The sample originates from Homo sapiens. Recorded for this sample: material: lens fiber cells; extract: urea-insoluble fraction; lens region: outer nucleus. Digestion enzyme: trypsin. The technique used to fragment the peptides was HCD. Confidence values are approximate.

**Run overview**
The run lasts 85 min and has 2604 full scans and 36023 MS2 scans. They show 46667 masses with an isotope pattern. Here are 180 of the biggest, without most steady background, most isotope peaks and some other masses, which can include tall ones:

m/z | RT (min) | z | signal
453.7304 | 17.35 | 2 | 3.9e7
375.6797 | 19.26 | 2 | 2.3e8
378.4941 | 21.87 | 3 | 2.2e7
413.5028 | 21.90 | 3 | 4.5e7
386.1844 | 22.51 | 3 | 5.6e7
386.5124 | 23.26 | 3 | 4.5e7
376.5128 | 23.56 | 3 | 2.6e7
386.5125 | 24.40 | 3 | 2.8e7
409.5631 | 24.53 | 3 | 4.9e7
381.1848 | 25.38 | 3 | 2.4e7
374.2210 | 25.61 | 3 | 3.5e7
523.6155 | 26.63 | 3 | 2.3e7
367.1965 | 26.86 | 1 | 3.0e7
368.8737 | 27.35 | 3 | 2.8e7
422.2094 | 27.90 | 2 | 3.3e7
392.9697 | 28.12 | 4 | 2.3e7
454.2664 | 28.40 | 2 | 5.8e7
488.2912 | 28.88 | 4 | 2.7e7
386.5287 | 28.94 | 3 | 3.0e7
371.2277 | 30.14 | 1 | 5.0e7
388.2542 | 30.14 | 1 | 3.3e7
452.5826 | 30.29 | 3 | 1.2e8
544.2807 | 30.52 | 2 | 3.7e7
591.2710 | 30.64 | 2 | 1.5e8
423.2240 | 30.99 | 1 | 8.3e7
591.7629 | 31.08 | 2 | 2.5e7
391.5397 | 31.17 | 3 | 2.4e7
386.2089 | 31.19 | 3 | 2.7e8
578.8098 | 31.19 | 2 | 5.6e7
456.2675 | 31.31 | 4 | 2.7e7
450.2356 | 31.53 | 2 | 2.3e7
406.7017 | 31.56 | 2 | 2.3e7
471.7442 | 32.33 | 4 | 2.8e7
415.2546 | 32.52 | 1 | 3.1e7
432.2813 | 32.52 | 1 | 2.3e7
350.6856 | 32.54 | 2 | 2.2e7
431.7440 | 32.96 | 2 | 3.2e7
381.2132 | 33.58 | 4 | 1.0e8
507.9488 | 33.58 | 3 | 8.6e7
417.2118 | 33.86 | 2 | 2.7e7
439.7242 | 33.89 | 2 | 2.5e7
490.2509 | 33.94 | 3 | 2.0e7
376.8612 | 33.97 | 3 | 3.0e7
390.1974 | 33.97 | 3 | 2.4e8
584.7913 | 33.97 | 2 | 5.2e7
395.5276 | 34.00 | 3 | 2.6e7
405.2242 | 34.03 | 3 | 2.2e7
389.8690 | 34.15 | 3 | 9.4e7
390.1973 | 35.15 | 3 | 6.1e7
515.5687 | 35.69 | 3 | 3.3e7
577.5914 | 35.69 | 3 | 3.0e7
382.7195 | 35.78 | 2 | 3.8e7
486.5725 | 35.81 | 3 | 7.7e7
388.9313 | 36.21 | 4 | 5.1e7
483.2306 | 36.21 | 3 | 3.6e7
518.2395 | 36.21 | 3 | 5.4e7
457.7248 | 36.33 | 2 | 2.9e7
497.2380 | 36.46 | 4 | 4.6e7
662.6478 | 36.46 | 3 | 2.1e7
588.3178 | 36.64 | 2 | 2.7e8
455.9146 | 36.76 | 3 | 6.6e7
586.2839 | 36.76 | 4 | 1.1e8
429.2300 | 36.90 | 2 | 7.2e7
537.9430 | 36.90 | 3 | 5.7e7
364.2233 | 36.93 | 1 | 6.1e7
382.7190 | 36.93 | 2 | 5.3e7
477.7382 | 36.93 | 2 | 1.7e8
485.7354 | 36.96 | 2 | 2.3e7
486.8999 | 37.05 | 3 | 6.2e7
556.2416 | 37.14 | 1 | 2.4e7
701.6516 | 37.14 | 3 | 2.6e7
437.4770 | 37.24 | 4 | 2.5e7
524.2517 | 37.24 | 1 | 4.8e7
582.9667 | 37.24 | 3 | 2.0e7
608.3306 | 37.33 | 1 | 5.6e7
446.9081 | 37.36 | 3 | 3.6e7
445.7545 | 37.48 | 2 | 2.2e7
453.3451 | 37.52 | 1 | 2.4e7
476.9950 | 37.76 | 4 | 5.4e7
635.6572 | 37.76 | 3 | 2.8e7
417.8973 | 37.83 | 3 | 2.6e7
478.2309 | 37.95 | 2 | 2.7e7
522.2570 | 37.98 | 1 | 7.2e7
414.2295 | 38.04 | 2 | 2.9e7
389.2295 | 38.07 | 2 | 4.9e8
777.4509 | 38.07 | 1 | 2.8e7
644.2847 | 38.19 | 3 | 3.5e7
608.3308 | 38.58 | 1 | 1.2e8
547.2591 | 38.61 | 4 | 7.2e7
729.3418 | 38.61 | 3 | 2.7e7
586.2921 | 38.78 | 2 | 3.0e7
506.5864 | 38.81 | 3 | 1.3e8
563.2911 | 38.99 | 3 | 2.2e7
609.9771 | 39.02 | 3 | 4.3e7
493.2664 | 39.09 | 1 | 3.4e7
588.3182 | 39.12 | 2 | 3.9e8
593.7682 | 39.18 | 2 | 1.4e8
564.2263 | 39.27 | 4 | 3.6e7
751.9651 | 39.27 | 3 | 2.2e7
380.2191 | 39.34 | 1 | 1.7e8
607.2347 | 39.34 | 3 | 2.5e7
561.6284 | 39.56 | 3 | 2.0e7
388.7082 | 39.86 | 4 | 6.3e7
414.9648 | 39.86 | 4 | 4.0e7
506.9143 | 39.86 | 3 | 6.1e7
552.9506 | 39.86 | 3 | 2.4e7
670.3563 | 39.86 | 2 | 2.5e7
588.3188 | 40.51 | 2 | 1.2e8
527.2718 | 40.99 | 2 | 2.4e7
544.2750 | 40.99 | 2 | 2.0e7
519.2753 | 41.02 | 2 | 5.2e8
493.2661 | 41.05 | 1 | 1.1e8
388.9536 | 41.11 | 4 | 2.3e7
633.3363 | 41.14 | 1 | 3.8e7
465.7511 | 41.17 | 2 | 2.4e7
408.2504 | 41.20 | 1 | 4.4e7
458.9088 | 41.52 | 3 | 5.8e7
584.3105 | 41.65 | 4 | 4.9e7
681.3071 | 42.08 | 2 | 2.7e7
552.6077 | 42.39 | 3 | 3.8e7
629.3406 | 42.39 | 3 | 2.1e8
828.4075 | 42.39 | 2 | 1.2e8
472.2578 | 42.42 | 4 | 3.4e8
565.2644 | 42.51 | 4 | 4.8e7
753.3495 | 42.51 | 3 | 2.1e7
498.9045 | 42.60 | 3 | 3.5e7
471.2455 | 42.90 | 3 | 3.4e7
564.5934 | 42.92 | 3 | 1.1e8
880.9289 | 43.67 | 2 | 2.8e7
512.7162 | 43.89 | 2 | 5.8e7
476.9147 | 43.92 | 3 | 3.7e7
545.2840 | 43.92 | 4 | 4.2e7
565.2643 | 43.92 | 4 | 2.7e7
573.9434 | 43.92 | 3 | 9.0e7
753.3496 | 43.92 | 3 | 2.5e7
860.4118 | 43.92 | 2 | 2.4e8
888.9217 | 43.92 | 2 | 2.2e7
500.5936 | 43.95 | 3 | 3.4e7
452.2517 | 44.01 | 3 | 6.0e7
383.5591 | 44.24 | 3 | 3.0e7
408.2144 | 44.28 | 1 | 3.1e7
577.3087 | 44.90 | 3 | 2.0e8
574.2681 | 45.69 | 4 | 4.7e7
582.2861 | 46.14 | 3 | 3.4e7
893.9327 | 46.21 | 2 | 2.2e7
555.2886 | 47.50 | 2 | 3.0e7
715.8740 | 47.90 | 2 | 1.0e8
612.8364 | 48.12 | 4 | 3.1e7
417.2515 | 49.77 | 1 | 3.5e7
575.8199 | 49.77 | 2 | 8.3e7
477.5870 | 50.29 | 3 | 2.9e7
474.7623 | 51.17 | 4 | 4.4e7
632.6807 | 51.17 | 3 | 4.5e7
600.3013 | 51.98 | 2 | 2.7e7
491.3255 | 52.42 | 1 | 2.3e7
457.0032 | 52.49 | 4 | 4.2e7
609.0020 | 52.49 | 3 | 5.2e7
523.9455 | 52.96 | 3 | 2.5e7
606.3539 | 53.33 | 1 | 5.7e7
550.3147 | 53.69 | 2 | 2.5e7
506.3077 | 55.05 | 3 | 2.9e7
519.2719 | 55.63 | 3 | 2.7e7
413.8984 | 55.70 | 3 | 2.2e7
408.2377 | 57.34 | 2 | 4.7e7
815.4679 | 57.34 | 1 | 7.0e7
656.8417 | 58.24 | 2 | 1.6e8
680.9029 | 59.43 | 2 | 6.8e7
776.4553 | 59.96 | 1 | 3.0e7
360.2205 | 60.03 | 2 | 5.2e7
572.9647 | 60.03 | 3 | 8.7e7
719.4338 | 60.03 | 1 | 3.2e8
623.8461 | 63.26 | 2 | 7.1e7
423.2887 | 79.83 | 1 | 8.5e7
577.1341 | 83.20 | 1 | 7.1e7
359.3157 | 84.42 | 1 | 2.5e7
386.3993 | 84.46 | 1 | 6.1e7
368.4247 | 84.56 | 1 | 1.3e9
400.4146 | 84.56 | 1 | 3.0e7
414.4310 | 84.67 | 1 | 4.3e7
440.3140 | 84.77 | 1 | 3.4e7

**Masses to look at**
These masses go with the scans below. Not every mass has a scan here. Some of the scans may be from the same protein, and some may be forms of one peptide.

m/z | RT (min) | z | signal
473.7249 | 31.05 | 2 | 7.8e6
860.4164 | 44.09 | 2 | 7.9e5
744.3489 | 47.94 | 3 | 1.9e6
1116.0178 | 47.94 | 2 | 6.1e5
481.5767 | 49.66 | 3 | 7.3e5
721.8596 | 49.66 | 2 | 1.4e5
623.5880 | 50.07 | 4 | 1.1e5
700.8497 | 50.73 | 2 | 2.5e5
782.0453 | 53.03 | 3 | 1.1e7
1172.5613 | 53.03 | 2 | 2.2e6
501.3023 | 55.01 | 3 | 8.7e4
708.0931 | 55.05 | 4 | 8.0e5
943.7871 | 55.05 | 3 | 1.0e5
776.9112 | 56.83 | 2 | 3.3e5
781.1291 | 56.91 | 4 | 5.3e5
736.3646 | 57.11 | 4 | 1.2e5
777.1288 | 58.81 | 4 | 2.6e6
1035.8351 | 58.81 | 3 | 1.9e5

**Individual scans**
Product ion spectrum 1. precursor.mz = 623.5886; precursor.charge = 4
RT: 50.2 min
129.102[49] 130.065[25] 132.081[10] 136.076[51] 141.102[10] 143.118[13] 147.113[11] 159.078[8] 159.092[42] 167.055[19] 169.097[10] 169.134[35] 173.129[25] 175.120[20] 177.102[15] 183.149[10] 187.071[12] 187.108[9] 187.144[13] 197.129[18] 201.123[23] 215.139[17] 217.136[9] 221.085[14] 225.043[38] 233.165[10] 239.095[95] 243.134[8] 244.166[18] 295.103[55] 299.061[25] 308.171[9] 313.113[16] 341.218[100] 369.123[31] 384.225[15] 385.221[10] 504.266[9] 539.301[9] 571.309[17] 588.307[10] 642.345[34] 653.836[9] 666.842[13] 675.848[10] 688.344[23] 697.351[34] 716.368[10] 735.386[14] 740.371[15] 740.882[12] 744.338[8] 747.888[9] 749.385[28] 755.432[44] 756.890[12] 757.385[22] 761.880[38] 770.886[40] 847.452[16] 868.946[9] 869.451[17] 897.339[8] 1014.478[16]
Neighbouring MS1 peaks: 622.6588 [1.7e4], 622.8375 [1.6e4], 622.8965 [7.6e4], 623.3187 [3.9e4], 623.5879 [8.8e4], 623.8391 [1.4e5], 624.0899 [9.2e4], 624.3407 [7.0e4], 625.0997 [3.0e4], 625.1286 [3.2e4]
Interpreted peaks: 147.113 = y1 +K; 244.166 = y2 +P; 341.218 = y3 +P; 571.309 = y5 +TE; 642.345 = y6 +A; 755.432 = y7 +L; 385.221 = b3 +LRD; 504.266 = b7 2+; 653.836 = b10 2+ +LEG; 697.351 = b11 2+ +S; 770.886 = b12 2+ +F; 868.946 = b14 2+ +PV; 129.102 = y1-H2O; 688.344 = b11-H2O 2+; 761.880 = b12-H2O 2+; 159.092 = imm(W); 869.451 = b14 2+ isotope
Best hit: LRDK[Carbamyl]QWHLEGSFPVLATEPPK
P(correct): 0.65
Source protein: Beta-crystallin B1 (CRYBB1, P53674), if the peptide is right

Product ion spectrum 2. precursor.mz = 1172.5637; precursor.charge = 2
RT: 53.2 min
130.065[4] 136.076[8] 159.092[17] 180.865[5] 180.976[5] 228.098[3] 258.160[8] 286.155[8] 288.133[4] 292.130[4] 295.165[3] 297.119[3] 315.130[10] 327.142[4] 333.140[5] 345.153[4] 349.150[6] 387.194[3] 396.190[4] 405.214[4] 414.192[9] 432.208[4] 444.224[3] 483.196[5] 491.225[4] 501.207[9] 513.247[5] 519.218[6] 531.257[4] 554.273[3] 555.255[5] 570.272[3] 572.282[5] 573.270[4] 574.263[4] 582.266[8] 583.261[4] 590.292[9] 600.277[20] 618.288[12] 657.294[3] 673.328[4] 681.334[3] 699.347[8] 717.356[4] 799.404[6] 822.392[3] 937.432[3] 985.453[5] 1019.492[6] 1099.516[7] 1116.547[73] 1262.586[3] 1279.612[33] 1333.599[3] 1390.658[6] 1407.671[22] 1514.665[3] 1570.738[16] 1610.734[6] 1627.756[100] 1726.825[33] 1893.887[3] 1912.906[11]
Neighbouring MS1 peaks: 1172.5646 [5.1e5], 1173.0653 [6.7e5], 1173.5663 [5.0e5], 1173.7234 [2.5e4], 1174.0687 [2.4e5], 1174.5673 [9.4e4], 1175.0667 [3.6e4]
Interpreted peaks: 295.165 = y2 +YL; 799.404 = y6; 1019.492 = y8 +GY; 1116.547 = y9 +P; 1279.612 = y10 +Y; 1407.671 = y11 +Q; 1570.738 = y12 +Y; 1627.756 = y13 +G; 1726.825 = y14 +V; 1912.906 = y15 +W; 432.208 = b5; 618.288 = b6 +W; 717.356 = b7 +V; 937.432 = b9 +GY; 405.214 = y3-H2O; 1099.516 = y9-NH3; 1262.586 = y10-NH3; 1390.658 = y11-NH3; 1610.734 = y13-NH3; 414.192 = b5-H2O; 600.277 = b6-H2O; 699.347 = b7-H2O; 590.292 = a6; 258.160 = int(WV-CO); 286.155 = int(WV); 288.133 = int(TW); 292.130 = int(YQ); 333.140 = int(SSGT); 345.153 = int(GTW); 349.150 = int(GYQ); 444.224 = int(GTWV); 136.076 = imm(Y); 159.092 = imm(W)
Best hit: VSSGTWVGYQYPGYRGYQYL
P(correct): 0.99
Source protein: Beta-crystallin B1 (CRYBB1, P53674)

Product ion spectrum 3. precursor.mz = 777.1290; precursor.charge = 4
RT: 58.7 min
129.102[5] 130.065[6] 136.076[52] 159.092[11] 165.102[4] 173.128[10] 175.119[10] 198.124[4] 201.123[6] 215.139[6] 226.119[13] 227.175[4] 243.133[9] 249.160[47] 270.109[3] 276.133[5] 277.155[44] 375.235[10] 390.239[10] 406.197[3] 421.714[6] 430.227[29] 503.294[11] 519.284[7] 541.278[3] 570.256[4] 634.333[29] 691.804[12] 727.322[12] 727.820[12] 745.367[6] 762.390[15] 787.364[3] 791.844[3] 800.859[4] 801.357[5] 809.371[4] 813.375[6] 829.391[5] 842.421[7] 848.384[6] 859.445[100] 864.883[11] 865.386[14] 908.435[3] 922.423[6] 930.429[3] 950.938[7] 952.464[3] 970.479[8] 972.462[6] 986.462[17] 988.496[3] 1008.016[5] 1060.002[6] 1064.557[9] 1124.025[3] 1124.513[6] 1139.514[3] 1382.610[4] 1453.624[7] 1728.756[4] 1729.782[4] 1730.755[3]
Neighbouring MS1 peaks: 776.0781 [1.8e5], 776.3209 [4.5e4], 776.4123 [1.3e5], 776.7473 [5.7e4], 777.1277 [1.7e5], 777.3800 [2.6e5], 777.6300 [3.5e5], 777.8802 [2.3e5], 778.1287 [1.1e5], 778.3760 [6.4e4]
Interpreted peaks: 175.119 = y1 +R; 375.235 = y3 +SL; 503.294 = y4 +Q; 634.333 = y5 +M; 762.390 = y6 +Q; 859.445 = y7 +P; 430.227 = y7 2+; 277.155 = b2 +YL; 390.239 = b3 +L; 519.284 = b4 +E; 829.391 = b13 2+; 922.423 = b14 2+ +W; 950.938 = b15 2+ +G; 986.462 = b16 2+ +A; 1060.002 = b17 2+ +F; 1124.025 = b18 2+ +Q; 745.367 = y6-NH3; 842.421 = y7-NH3; 421.714 = y7-NH3 2+; 970.479 = y8-NH3; 930.429 = y15-H2O 2+; 249.160 = a2; 173.128 = int(SL-CO); 198.124 = int(QP-CO); 201.123 = int(SL); 215.139 = int(LE-CO); 226.119 = int(QP); 227.175 = int(LL); 243.133 = int(LE); 270.109 = int(PGD); 276.133 = int(FQ); 136.076 = imm(Y); 159.092 = imm(W)
Best hit: YLLEPGDFRHWNEWGAFQPQMQSLR
P(correct): 0.99
Source protein: Beta-crystallin B1 (CRYBB1, P53674)

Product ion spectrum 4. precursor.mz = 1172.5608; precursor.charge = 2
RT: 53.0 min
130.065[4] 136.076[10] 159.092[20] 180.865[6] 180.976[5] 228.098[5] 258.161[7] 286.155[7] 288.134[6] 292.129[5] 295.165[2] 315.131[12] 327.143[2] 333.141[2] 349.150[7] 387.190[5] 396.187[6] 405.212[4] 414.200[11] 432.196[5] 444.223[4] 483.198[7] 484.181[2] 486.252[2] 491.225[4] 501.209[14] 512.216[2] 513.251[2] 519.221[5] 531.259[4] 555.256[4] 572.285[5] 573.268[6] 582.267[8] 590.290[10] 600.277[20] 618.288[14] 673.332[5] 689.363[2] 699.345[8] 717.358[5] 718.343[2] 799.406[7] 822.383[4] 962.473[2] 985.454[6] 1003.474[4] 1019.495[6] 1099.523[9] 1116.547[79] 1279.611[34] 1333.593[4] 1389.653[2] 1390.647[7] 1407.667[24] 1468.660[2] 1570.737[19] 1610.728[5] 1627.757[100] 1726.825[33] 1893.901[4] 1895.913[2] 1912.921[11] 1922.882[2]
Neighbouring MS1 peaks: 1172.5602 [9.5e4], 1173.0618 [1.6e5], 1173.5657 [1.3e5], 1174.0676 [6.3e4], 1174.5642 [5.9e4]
Same precursor as scan 2 and at about the same time. Shared peaks include that scan's y6, y8, y9, y10, y11, y12, y13 and y14.
Interpreted peaks: 295.165 = y2 +YL; 799.406 = y6; 962.473 = y7 +Y; 1019.495 = y8 +G; 1116.547 = y9 +P; 1279.611 = y10 +Y; 1407.667 = y11 +Q; 1570.737 = y12 +Y; 1627.757 = y13 +G; 1726.825 = y14 +V; 618.288 = b6; 717.358 = b7 +V; 405.212 = y3-H2O; 1099.523 = y9-NH3; 1390.647 = y11-NH3; 1610.728 = y13-NH3; 414.200 = b5-H2O; 600.277 = b6-H2O; 699.345 = b7-H2O; 590.290 = a6; 689.363 = a7; 258.161 = int(WV-CO); 286.155 = int(WV); 288.134 = int(TW); 292.129 = int(YQ); 333.141 = int(SSGT); 349.150 = int(GYQ); 444.223 = int(GTWV); 512.216 = int(GYQY); 136.076 = imm(Y); 159.092 = imm(W)
Best hit: VSSGTWVGYQYPGYRGYQYL
P(correct): 0.99
Source protein: Beta-crystallin B1 (CRYBB1, P53674)

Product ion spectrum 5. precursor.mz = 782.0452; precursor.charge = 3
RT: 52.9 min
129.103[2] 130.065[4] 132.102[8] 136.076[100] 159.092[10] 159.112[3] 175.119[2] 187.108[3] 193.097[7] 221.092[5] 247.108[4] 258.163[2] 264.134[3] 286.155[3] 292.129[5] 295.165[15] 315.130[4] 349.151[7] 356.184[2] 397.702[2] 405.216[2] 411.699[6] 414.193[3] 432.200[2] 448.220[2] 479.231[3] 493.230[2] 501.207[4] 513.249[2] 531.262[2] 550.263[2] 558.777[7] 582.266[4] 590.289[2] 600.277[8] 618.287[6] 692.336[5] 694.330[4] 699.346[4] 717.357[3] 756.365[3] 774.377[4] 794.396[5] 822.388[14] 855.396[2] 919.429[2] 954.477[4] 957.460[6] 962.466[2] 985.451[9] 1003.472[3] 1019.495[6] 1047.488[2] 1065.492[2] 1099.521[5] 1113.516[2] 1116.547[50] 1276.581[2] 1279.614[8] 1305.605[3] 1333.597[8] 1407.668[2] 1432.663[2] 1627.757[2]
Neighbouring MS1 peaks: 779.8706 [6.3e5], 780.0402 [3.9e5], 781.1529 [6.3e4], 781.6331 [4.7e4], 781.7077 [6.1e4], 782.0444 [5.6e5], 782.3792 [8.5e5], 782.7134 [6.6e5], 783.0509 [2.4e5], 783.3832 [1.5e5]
The same neutral mass as scan 2, in a different charge state and at about the same time. The peaks in common include that scan's b6, b7, y2, y8, y9, y10, y11 and y13.
Interpreted peaks: 132.102 = y1 +L; 295.165 = y2 +Y; 962.466 = y7; 1019.495 = y8 +G; 1116.547 = y9 +P; 558.777 = y9 2+; 1279.614 = y10 +Y; 1407.668 = y11 +Q; 1627.757 = y13 +GY; 187.108 = b2 +VS; 618.287 = b6; 717.357 = b7 +V; 774.377 = b8 +G; 1065.492 = b10 +YQ; 405.216 = y3-H2O; 1099.521 = y9-NH3; 550.263 = y9-NH3 2+; 855.396 = y14-NH3 2+; 600.277 = b6-H2O; 699.346 = b7-H2O; 756.365 = b8-H2O; 919.429 = b9-H2O; 1047.488 = b10-H2O; 159.112 = a2; 590.289 = a6; 193.097 = int(GY-CO); 221.092 = int(GY); 264.134 = int(YQ-CO); 286.155 = int(WV); 292.129 = int(YQ); 349.151 = int(GYQ); 448.220 = int(VGYQ); 694.330 = int(PGYRGY); 136.076 = imm(Y); 159.092 = imm(W)
Best hit: VSSGTWVGYQYPGYRGYQYL
P(correct): 0.99
Source protein: Beta-crystallin B1 (CRYBB1, P53674)

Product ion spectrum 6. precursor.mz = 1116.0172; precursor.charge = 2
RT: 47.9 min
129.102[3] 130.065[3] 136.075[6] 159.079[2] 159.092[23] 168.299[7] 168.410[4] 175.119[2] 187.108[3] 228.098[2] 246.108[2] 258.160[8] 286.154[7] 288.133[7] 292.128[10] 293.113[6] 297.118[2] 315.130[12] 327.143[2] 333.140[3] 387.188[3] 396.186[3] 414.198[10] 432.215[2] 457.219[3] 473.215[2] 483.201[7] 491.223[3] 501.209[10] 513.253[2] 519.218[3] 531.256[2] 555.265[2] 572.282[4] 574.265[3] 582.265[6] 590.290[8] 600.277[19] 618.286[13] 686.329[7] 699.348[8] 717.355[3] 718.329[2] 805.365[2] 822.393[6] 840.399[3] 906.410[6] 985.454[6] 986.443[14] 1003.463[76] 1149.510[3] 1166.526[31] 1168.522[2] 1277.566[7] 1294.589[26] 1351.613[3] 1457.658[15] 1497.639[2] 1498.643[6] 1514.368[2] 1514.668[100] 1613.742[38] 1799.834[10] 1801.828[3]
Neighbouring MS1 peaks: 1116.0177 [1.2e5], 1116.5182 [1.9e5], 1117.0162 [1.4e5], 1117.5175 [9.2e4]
Against scan 4, the neutral mass is about 113.09 Da lighter. Recurring here: that scan's b6 and b7. Shifted by that mass: that scan's y6 to 686.329 (y5 here), y8 to 906.410 (y7 here), y9 to 1003.463 (y8 here), y10 to 1166.526 (y9 here), y11 to 1294.589 (y10 here).
Interpreted peaks: 686.329 = y5; 906.410 = y7 +GY; 1003.463 = y8 +P; 1166.526 = y9 +Y; 1294.589 = y10 +Q; 1457.658 = y11 +Y; 1514.668 = y12 +G; 1613.742 = y13 +V; 1799.834 = y14 +W; 187.108 = b2 +VS; 432.215 = b5 +SGT; 618.286 = b6 +W; 717.355 = b7 +V; 292.128 = y2-H2O; 293.113 = y2-NH3; 986.443 = y8-NH3; 1149.510 = y9-NH3; 1277.566 = y10-NH3; 1497.639 = y12-NH3; 414.198 = b5-H2O; 600.277 = b6-H2O; 699.348 = b7-H2O; 590.290 = a6; 228.098 = int(SGT-H2O); 246.108 = int(SGT); 258.160 = int(WV-CO); 286.154 = int(WV); 288.133 = int(TW); 333.140 = int(SSGT); 136.075 = imm(Y); 159.092 = imm(W)
Best hit: VSSGTWVGYQYPGYRGYQY
P(correct): 0.99
Source protein: Beta-crystallin B1 (CRYBB1, P53674)

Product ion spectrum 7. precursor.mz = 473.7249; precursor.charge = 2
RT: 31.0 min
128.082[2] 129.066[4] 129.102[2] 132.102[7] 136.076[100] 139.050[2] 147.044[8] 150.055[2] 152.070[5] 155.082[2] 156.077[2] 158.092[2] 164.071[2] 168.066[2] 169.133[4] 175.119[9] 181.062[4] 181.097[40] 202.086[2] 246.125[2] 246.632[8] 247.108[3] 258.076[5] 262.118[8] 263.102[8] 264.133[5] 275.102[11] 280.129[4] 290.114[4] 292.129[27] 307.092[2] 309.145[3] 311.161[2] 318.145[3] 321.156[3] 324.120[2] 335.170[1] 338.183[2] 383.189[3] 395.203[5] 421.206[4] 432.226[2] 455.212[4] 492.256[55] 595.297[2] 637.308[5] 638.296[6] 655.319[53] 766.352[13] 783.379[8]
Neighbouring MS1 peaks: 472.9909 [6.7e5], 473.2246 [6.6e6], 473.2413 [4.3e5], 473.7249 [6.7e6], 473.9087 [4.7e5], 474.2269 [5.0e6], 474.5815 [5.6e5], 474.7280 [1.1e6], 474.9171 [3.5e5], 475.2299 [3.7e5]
Interpreted peaks: 175.119 = y1 +R; 338.183 = y2 +Y; 395.203 = y3 +G; 492.256 = y4 +P; 246.632 = y4 2+; 655.319 = y5 +Y; 783.379 = y6 +Q; 292.129 = b2 +YQ; 158.092 = y1-NH3; 321.156 = y2-NH3; 638.296 = y5-NH3; 766.352 = y6-NH3; 275.102 = b2-NH3; 264.133 = a2; 155.082 = int(PG); 318.145 = int(YPG); 136.076 = imm(Y)
Best hit: YQYPGYR
P(correct): 0.99
Source protein: Beta-crystallin B1 (CRYBB1, P53674) (or a close relative)

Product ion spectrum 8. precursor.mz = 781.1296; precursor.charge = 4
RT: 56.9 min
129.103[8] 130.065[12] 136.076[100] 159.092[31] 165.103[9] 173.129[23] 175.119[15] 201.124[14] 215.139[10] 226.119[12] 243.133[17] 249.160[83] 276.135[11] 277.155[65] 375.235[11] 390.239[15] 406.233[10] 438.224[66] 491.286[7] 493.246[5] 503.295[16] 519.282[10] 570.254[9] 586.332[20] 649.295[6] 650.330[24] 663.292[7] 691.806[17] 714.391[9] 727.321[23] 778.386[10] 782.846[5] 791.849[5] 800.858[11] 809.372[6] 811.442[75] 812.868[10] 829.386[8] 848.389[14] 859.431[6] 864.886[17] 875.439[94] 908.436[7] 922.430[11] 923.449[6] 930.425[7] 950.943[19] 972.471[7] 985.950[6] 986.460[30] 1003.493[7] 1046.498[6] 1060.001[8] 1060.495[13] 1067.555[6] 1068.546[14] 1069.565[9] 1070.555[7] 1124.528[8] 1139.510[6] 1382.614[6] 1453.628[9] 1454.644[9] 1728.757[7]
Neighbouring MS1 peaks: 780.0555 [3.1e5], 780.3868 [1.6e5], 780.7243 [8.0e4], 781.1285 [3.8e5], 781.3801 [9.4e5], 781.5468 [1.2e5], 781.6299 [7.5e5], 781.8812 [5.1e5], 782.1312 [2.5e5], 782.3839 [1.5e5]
Compared with scan 3, this peptide measures about 16.00 Da heavier. The peaks in common include scan 3's b13 2+, b14 2+, b15 2+, b16 2+, b17 2+, y1, y3 and y4. Shifted by that mass, divided by the ion's charge: that scan's y5 to 650.330, y6 to 778.386, y7 to 875.439, y7 2+ to 438.224.
Interpreted peaks: 175.119 = y1 +R; 375.235 = y3 +SL; 503.295 = y4 +Q; 650.330 = y5 +M[Oxidation]; 778.386 = y6 +Q; 875.439 = y7 +P; 438.224 = y7 2+; 1003.493 = y8 +Q; 277.155 = b2 +YL; 390.239 = b3 +L; 519.282 = b4 +E; 829.386 = b13 2+; 922.430 = b14 2+ +W; 950.943 = b15 2+ +G; 986.460 = b16 2+ +A; 1060.001 = b17 2+ +F; 586.332 = y5-CH4SO; 714.391 = y6-CH4SO; 811.442 = y7-CH4SO; 493.246 = y8-H2O 2+; 249.160 = a2; 491.286 = a4; 173.129 = int(SL-CO); 201.124 = int(SL); 215.139 = int(LE-CO); 226.119 = int(QP); 243.133 = int(LE); 276.135 = int(FQ); 136.076 = imm(Y); 159.092 = imm(W); 1060.495 = b17 2+ isotope
Best hit: YLLEPGDFRHWNEWGAFQPQM[Oxidation]QSLR
P(correct): 0.99
Source protein: Beta-crystallin B1 (CRYBB1, P53674)

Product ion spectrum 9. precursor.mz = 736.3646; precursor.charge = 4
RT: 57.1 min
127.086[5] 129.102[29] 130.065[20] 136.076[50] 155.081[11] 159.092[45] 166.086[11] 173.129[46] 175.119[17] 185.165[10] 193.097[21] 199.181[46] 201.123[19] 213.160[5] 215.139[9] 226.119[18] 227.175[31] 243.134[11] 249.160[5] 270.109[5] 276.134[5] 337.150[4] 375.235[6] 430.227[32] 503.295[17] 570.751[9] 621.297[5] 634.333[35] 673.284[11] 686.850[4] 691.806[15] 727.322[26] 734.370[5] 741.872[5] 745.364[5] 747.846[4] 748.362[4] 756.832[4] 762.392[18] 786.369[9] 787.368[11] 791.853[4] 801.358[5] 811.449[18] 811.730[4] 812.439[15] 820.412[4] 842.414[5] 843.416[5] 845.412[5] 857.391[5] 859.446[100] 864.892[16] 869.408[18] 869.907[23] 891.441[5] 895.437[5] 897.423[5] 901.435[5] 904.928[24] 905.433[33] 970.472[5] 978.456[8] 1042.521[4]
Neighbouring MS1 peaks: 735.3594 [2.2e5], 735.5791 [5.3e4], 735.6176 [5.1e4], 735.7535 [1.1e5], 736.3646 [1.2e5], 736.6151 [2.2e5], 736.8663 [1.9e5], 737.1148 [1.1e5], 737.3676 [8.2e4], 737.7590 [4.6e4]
Compared with scan 3, this peptide measures about 163.06 Da lighter. The peaks in common include that scan's y1, y3, y4, y5, y6, y7 and y7 2+. Shifted by that mass, divided by the ion's charge: that scan's b3 to 227.175 (b2 here), b15 2+ to 869.408 (b14 2+ here), b16 2+ to 904.928 (b15 2+ here), b17 2+ to 978.456 (b16 2+ here).
Interpreted peaks: 175.119 = y1 +R; 375.235 = y3 +SL; 503.295 = y4 +Q; 634.333 = y5 +M; 762.392 = y6 +Q; 859.446 = y7 +P; 430.227 = y7 2+; 227.175 = b2 +LL; 869.408 = b14 2+; 904.928 = b15 2+ +A; 978.456 = b16 2+ +F; 745.364 = y6-NH3; 842.414 = y7-NH3; 970.472 = y8-NH3; 199.181 = a2; 127.086 = int(PG-CO); 155.081 = int(PG); 173.129 = int(SL-CO); 201.123 = int(SL); 215.139 = int(LE-CO); 226.119 = int(QP); 243.134 = int(LE); 270.109 = int(PGD); 276.134 = int(FQ); 159.092 = imm(W); 843.416 = y7-NH3 isotope; 869.907 = b14 2+ isotope; 905.433 = b15 2+ isotope
Best hit: LLEPGDFRHWNEWGAFQPQMQSLR
P(correct): 0.99
Source protein: Beta-crystallin B1 (CRYBB1, P53674)

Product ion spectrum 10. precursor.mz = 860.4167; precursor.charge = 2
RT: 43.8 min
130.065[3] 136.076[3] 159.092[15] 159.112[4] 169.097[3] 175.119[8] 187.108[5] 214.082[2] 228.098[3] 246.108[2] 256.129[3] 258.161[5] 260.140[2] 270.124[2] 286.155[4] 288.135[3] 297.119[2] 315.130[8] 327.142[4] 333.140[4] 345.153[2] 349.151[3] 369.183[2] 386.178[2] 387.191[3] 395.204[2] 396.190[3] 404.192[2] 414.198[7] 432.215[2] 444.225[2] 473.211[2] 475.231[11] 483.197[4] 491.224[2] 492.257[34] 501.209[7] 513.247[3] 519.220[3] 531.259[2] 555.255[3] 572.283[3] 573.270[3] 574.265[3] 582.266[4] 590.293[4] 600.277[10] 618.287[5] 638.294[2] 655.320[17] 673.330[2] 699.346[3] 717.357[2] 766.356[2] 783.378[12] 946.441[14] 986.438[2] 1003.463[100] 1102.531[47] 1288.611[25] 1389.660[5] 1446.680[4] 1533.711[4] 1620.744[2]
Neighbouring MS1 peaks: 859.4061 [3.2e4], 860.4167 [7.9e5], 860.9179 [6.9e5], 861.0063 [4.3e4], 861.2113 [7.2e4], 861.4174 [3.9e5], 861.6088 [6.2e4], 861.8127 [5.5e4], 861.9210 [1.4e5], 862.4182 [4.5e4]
Against scan 6, this peptide measures about 511.20 Da lighter. Recurring here: scan 6's b2, b6 and b7. Moved by the same mass: scan 6's y7 to 395.204 (y3 here), y8 to 492.257 (y4 here), y9 to 655.320 (y5 here), y10 to 783.378 (y6 here), y11 to 946.441 (y7 here).
Interpreted peaks: 175.119 = y1 +R; 395.204 = y3 +GY; 492.257 = y4 +P; 655.320 = y5 +Y; 783.378 = y6 +Q; 946.441 = y7 +Y; 1003.463 = y8 +G; 1102.531 = y9 +V; 1288.611 = y10 +W; 1389.660 = y11 +T; 1446.680 = y12 +G; 1533.711 = y13 +S; 1620.744 = y14 +S; 187.108 = b2 +VS; 618.287 = b6; 717.357 = b7 +V; 475.231 = y4-NH3; 638.294 = y5-NH3; 766.356 = y6-NH3; 986.438 = y8-NH3; 169.097 = b2-H2O; 256.129 = b3-H2O; 414.198 = b5-H2O; 600.277 = b6-H2O; 699.346 = b7-H2O; 159.112 = a2; 590.293 = a6; 228.098 = int(SGT-H2O); 246.108 = int(SGT); 258.161 = int(WV-CO); 260.140 = int(TW-CO); 270.124 = int(TW-H2O); 286.155 = int(WV); 288.135 = int(TW); 333.140 = int(SSGT); 345.153 = int(GTW); 349.151 = int(GYQ); 444.225 = int(GTWV); 136.076 = imm(Y); 159.092 = imm(W)
Best hit: VSSGTWVGYQYPGYR
P(correct): 0.99
Source protein: Beta-crystallin B1 (CRYBB1, P53674)

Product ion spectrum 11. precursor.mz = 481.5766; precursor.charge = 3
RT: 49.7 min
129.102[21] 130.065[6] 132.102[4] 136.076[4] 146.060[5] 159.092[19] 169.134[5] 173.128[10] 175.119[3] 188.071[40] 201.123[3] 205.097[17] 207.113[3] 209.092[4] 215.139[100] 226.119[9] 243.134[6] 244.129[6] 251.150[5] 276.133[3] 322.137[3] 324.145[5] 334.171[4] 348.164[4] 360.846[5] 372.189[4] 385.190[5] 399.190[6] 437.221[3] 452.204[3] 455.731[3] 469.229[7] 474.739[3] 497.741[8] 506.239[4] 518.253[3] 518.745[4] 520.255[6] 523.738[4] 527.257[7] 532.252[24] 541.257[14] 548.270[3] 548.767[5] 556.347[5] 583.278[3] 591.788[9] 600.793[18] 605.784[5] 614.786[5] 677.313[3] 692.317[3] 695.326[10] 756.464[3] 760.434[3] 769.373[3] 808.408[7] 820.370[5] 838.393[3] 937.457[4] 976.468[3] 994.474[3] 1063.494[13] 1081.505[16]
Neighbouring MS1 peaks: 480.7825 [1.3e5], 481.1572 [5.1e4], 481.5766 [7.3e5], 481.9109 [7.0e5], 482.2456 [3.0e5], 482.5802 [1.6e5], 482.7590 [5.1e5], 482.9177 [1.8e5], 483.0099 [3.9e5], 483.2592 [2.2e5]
Interpreted peaks: 215.139 = y2 +PV; 244.129 = b2 +DK; 372.189 = b3 +Q; 695.326 = b5 +WH; 348.164 = b5 2+; 808.408 = b6 +L; 937.457 = b7 +E; 469.229 = b7 2+; 994.474 = b8 +G; 497.741 = b8 2+; 1081.505 = b9 +S; 541.257 = b9 2+; 614.786 = b10 2+ +F; 527.257 = y9-H2O 2+; 591.788 = y10-NH3 2+; 226.119 = b2-H2O; 677.313 = b5-H2O; 976.468 = b8-H2O; 1063.494 = b9-H2O; 532.252 = b9-H2O 2+; 605.784 = b10-H2O 2+; 243.134 = int(LE); 251.150 = int(HL); 324.145 = int(WH); 452.204 = int(QWH); 159.092 = imm(W)
Best hit: DKQWHLEGSFPV
P(correct): 0.99
Source protein: Beta-crystallin B1 (CRYBB1, P53674)

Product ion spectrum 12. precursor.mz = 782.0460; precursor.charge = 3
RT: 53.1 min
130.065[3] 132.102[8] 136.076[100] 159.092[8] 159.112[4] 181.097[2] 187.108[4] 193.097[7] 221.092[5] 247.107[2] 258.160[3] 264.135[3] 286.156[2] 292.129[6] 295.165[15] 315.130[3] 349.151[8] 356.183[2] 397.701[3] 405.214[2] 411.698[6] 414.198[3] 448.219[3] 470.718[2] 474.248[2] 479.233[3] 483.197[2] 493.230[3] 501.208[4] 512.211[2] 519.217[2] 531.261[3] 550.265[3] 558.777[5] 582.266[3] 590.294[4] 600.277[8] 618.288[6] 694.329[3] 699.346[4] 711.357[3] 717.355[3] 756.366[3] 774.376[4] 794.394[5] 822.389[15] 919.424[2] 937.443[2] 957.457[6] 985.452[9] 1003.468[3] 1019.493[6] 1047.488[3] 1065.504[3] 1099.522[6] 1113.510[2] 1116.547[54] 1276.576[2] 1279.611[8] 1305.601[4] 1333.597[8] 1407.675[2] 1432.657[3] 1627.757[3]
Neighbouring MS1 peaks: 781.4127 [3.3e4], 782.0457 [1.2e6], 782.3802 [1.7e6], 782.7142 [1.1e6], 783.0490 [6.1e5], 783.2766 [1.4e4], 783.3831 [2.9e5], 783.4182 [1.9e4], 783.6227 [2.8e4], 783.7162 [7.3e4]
The same precursor as scan 5 and at about the same time. The peaks in common include that scan's y1, y2, y8, y9, y9 2+, y10, y11 and y13.
Interpreted peaks: 132.102 = y1 +L; 295.165 = y2 +Y; 1019.493 = y8; 1116.547 = y9 +P; 558.777 = y9 2+; 1279.611 = y10 +Y; 1407.675 = y11 +Q; 1627.757 = y13 +GY; 187.108 = b2 +VS; 618.288 = b6; 717.355 = b7 +V; 774.376 = b8 +G; 937.443 = b9 +Y; 1065.504 = b10 +Q; 405.214 = y3-H2O; 1099.522 = y9-NH3; 550.265 = y9-NH3 2+; 414.198 = b5-H2O; 600.277 = b6-H2O; 699.346 = b7-H2O; 756.366 = b8-H2O; 919.424 = b9-H2O; 1047.488 = b10-H2O; 159.112 = a2; 590.294 = a6; 193.097 = int(GY-CO); 221.092 = int(GY); 258.160 = int(WV-CO); 264.135 = int(YQ-CO); 286.156 = int(WV); 292.129 = int(YQ); 349.151 = int(GYQ); 448.219 = int(VGYQ); 474.248 = int(PGYR); 512.211 = int(GYQY); 694.329 = int(PGYRGY); 136.076 = imm(Y); 159.092 = imm(W)
Best hit: VSSGTWVGYQYPGYRGYQYL
P(correct): 0.99
Source protein: Beta-crystallin B1 (CRYBB1, P53674)

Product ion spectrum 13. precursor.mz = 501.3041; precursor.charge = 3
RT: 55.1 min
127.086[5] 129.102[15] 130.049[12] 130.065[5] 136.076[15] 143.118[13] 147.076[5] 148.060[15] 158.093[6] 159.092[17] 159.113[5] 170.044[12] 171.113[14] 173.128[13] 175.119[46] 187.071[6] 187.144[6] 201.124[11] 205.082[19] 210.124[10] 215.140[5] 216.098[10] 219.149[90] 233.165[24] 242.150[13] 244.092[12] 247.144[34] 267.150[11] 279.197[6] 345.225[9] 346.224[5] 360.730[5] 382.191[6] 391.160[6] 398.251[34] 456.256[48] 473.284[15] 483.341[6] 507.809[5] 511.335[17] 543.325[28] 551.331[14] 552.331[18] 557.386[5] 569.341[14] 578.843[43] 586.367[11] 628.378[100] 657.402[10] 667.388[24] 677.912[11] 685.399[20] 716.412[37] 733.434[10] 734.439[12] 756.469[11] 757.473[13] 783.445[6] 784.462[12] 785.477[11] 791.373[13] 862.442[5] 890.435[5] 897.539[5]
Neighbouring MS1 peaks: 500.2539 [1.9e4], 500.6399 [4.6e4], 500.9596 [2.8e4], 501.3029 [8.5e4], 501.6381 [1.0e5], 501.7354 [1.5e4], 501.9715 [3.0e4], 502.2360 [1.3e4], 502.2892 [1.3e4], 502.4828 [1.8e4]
Interpreted peaks: 175.119 = y1 +R; 557.386 = y4 +IIR; 279.197 = y4 2+; 507.809 = y8 2+; 543.325 = y9 2+ +A; 578.843 = y10 2+ +A; 628.378 = y11 2+ +V; 677.912 = y12 2+ +V; 247.144 = b2 +FV; 158.093 = y1-NH3; 783.445 = y6-NH3; 219.149 = a2; 242.150 = int(VAA)
Best hit: FVVAATLQDIIRR
P(correct): 0.99
Source protein: Glycogen phosphorylase, brain form (PYGB, P11216) (or a close relative)

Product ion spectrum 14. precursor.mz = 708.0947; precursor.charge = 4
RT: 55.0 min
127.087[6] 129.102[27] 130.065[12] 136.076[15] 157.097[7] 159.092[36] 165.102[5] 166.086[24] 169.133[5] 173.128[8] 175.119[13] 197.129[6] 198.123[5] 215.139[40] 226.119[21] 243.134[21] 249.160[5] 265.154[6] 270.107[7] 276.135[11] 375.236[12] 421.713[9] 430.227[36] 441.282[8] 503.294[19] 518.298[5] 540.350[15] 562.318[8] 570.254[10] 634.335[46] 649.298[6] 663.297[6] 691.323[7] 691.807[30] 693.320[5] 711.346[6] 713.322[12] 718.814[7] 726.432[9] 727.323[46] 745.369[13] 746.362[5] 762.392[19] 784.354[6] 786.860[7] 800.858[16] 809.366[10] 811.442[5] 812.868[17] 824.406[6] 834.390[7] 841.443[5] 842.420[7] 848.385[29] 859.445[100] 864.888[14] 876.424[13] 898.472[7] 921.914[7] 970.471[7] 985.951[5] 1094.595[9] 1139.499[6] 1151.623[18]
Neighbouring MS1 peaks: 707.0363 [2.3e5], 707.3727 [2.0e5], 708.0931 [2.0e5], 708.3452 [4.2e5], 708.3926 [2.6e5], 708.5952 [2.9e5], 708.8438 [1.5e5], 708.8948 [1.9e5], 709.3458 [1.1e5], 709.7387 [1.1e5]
Against scan 9, this peptide measures about 113.08 Da lighter. Recurring here: that scan's y1, y3, y4, y5, y6, y7 and y7 2+. Shifted by that mass, divided by the ion's charge: scan 9's b14 2+ to 812.868 (b13 2+ here), b15 2+ to 848.385 (b14 2+ here), b16 2+ to 921.914 (b15 2+ here).
Interpreted peaks: 175.119 = y1 +R; 375.236 = y3 +SL; 503.294 = y4 +Q; 634.335 = y5 +M; 762.392 = y6 +Q; 859.445 = y7 +P; 430.227 = y7 2+; 243.134 = b2 +LE; 691.323 = b11 2+; 784.354 = b12 2+ +W; 812.868 = b13 2+ +G; 848.385 = b14 2+ +A; 921.914 = b15 2+ +F; 985.951 = b16 2+ +Q; 745.369 = y6-NH3; 841.443 = y7-H2O; 842.420 = y7-NH3; 421.713 = y7-NH3 2+; 970.471 = y8-NH3; 215.139 = a2; 198.123 = int(QP-CO); 226.119 = int(QP); 270.107 = int(PGD); 276.135 = int(FQ); 159.092 = imm(W)
Best hit: LEPGDFRHWNEWGAFQPQMQSLR
P(correct): 0.99
Source protein: Beta-crystallin B1 (CRYBB1, P53674)

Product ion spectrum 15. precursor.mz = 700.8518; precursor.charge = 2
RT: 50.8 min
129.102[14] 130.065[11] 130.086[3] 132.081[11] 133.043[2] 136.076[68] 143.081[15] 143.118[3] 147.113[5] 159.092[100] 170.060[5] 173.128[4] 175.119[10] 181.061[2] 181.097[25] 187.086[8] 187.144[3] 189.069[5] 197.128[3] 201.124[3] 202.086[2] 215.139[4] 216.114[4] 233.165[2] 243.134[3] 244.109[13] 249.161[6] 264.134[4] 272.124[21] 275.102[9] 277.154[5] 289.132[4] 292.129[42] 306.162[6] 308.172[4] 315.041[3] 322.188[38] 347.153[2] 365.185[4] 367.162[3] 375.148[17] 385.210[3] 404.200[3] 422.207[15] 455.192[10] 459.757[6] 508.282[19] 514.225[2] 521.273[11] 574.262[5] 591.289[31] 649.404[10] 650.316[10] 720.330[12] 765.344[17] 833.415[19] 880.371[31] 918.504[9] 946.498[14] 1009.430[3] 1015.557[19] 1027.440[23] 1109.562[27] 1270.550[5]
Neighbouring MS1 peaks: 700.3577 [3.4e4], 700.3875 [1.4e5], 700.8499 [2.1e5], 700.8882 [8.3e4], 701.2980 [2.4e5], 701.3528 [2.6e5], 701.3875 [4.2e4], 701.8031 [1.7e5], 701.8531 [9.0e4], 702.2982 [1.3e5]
Interpreted peaks: 175.119 = y1 +R; 322.188 = y2 +F; 591.289 = y5 +PGD; 720.330 = y6 +E; 833.415 = y7 +L; 946.498 = y8 +L; 1109.562 = y9 +Y; 292.129 = b2 +YQ; 455.192 = b3 +Y; 574.262 = y5-NH3; 275.102 = b2-NH3; 264.134 = a2; 136.076 = imm(Y)
Best hit: YQYLLEPGDFR
P(correct): 0.99
Source protein: Beta-crystallin B1 (CRYBB1, P53674)

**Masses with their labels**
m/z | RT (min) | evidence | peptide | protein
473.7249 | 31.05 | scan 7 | YQYPGYR | CRYBB1 (or a close relative)
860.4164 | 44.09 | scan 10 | VSSGTWVGYQYPGYR | CRYBB1
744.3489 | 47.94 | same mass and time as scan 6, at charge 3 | VSSGTWVGYQYPGYRGYQY | CRYBB1
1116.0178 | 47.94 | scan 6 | VSSGTWVGYQYPGYRGYQY | CRYBB1
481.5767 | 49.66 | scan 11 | DKQWHLEGSFPV | CRYBB1
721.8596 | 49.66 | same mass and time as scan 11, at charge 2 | DKQWHLEGSFPV | CRYBB1
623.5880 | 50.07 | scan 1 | LRDK[Carbamyl]QWHLEGSFPVLATEPPK (uncertain) | CRYBB1, if the peptide is right
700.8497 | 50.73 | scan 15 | YQYLLEPGDFR | CRYBB1
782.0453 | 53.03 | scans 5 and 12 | VSSGTWVGYQYPGYRGYQYL | CRYBB1
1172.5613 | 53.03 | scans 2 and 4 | VSSGTWVGYQYPGYRGYQYL | CRYBB1
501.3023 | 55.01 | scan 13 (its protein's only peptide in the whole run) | FVVAATLQDIIRR | PYGB (or a close relative) (rests on one peptide)
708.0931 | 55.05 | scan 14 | LEPGDFRHWNEWGAFQPQMQSLR | CRYBB1
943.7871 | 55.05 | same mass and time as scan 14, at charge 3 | LEPGDFRHWNEWGAFQPQMQSLR | CRYBB1
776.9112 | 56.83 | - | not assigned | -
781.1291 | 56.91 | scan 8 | YLLEPGDFRHWNEWGAFQPQM[Oxidation]QSLR | CRYBB1
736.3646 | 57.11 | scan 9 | LLEPGDFRHWNEWGAFQPQMQSLR | CRYBB1
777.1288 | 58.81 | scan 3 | YLLEPGDFRHWNEWGAFQPQMQSLR | CRYBB1
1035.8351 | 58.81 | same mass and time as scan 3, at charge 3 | YLLEPGDFRHWNEWGAFQPQMQSLR | CRYBB1

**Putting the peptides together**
- Scans 2, 3, 4, 5, 6, 7, 8, 9, 10, 11, 12, 14 and 15: 9 peptides of Beta-crystallin B1 (CRYBB1, P53674). These scans cover residues 188-230 and 234-245 of its 252 residues. 1 of the peptides could also come from a close relative. Scan 1 may belong here too.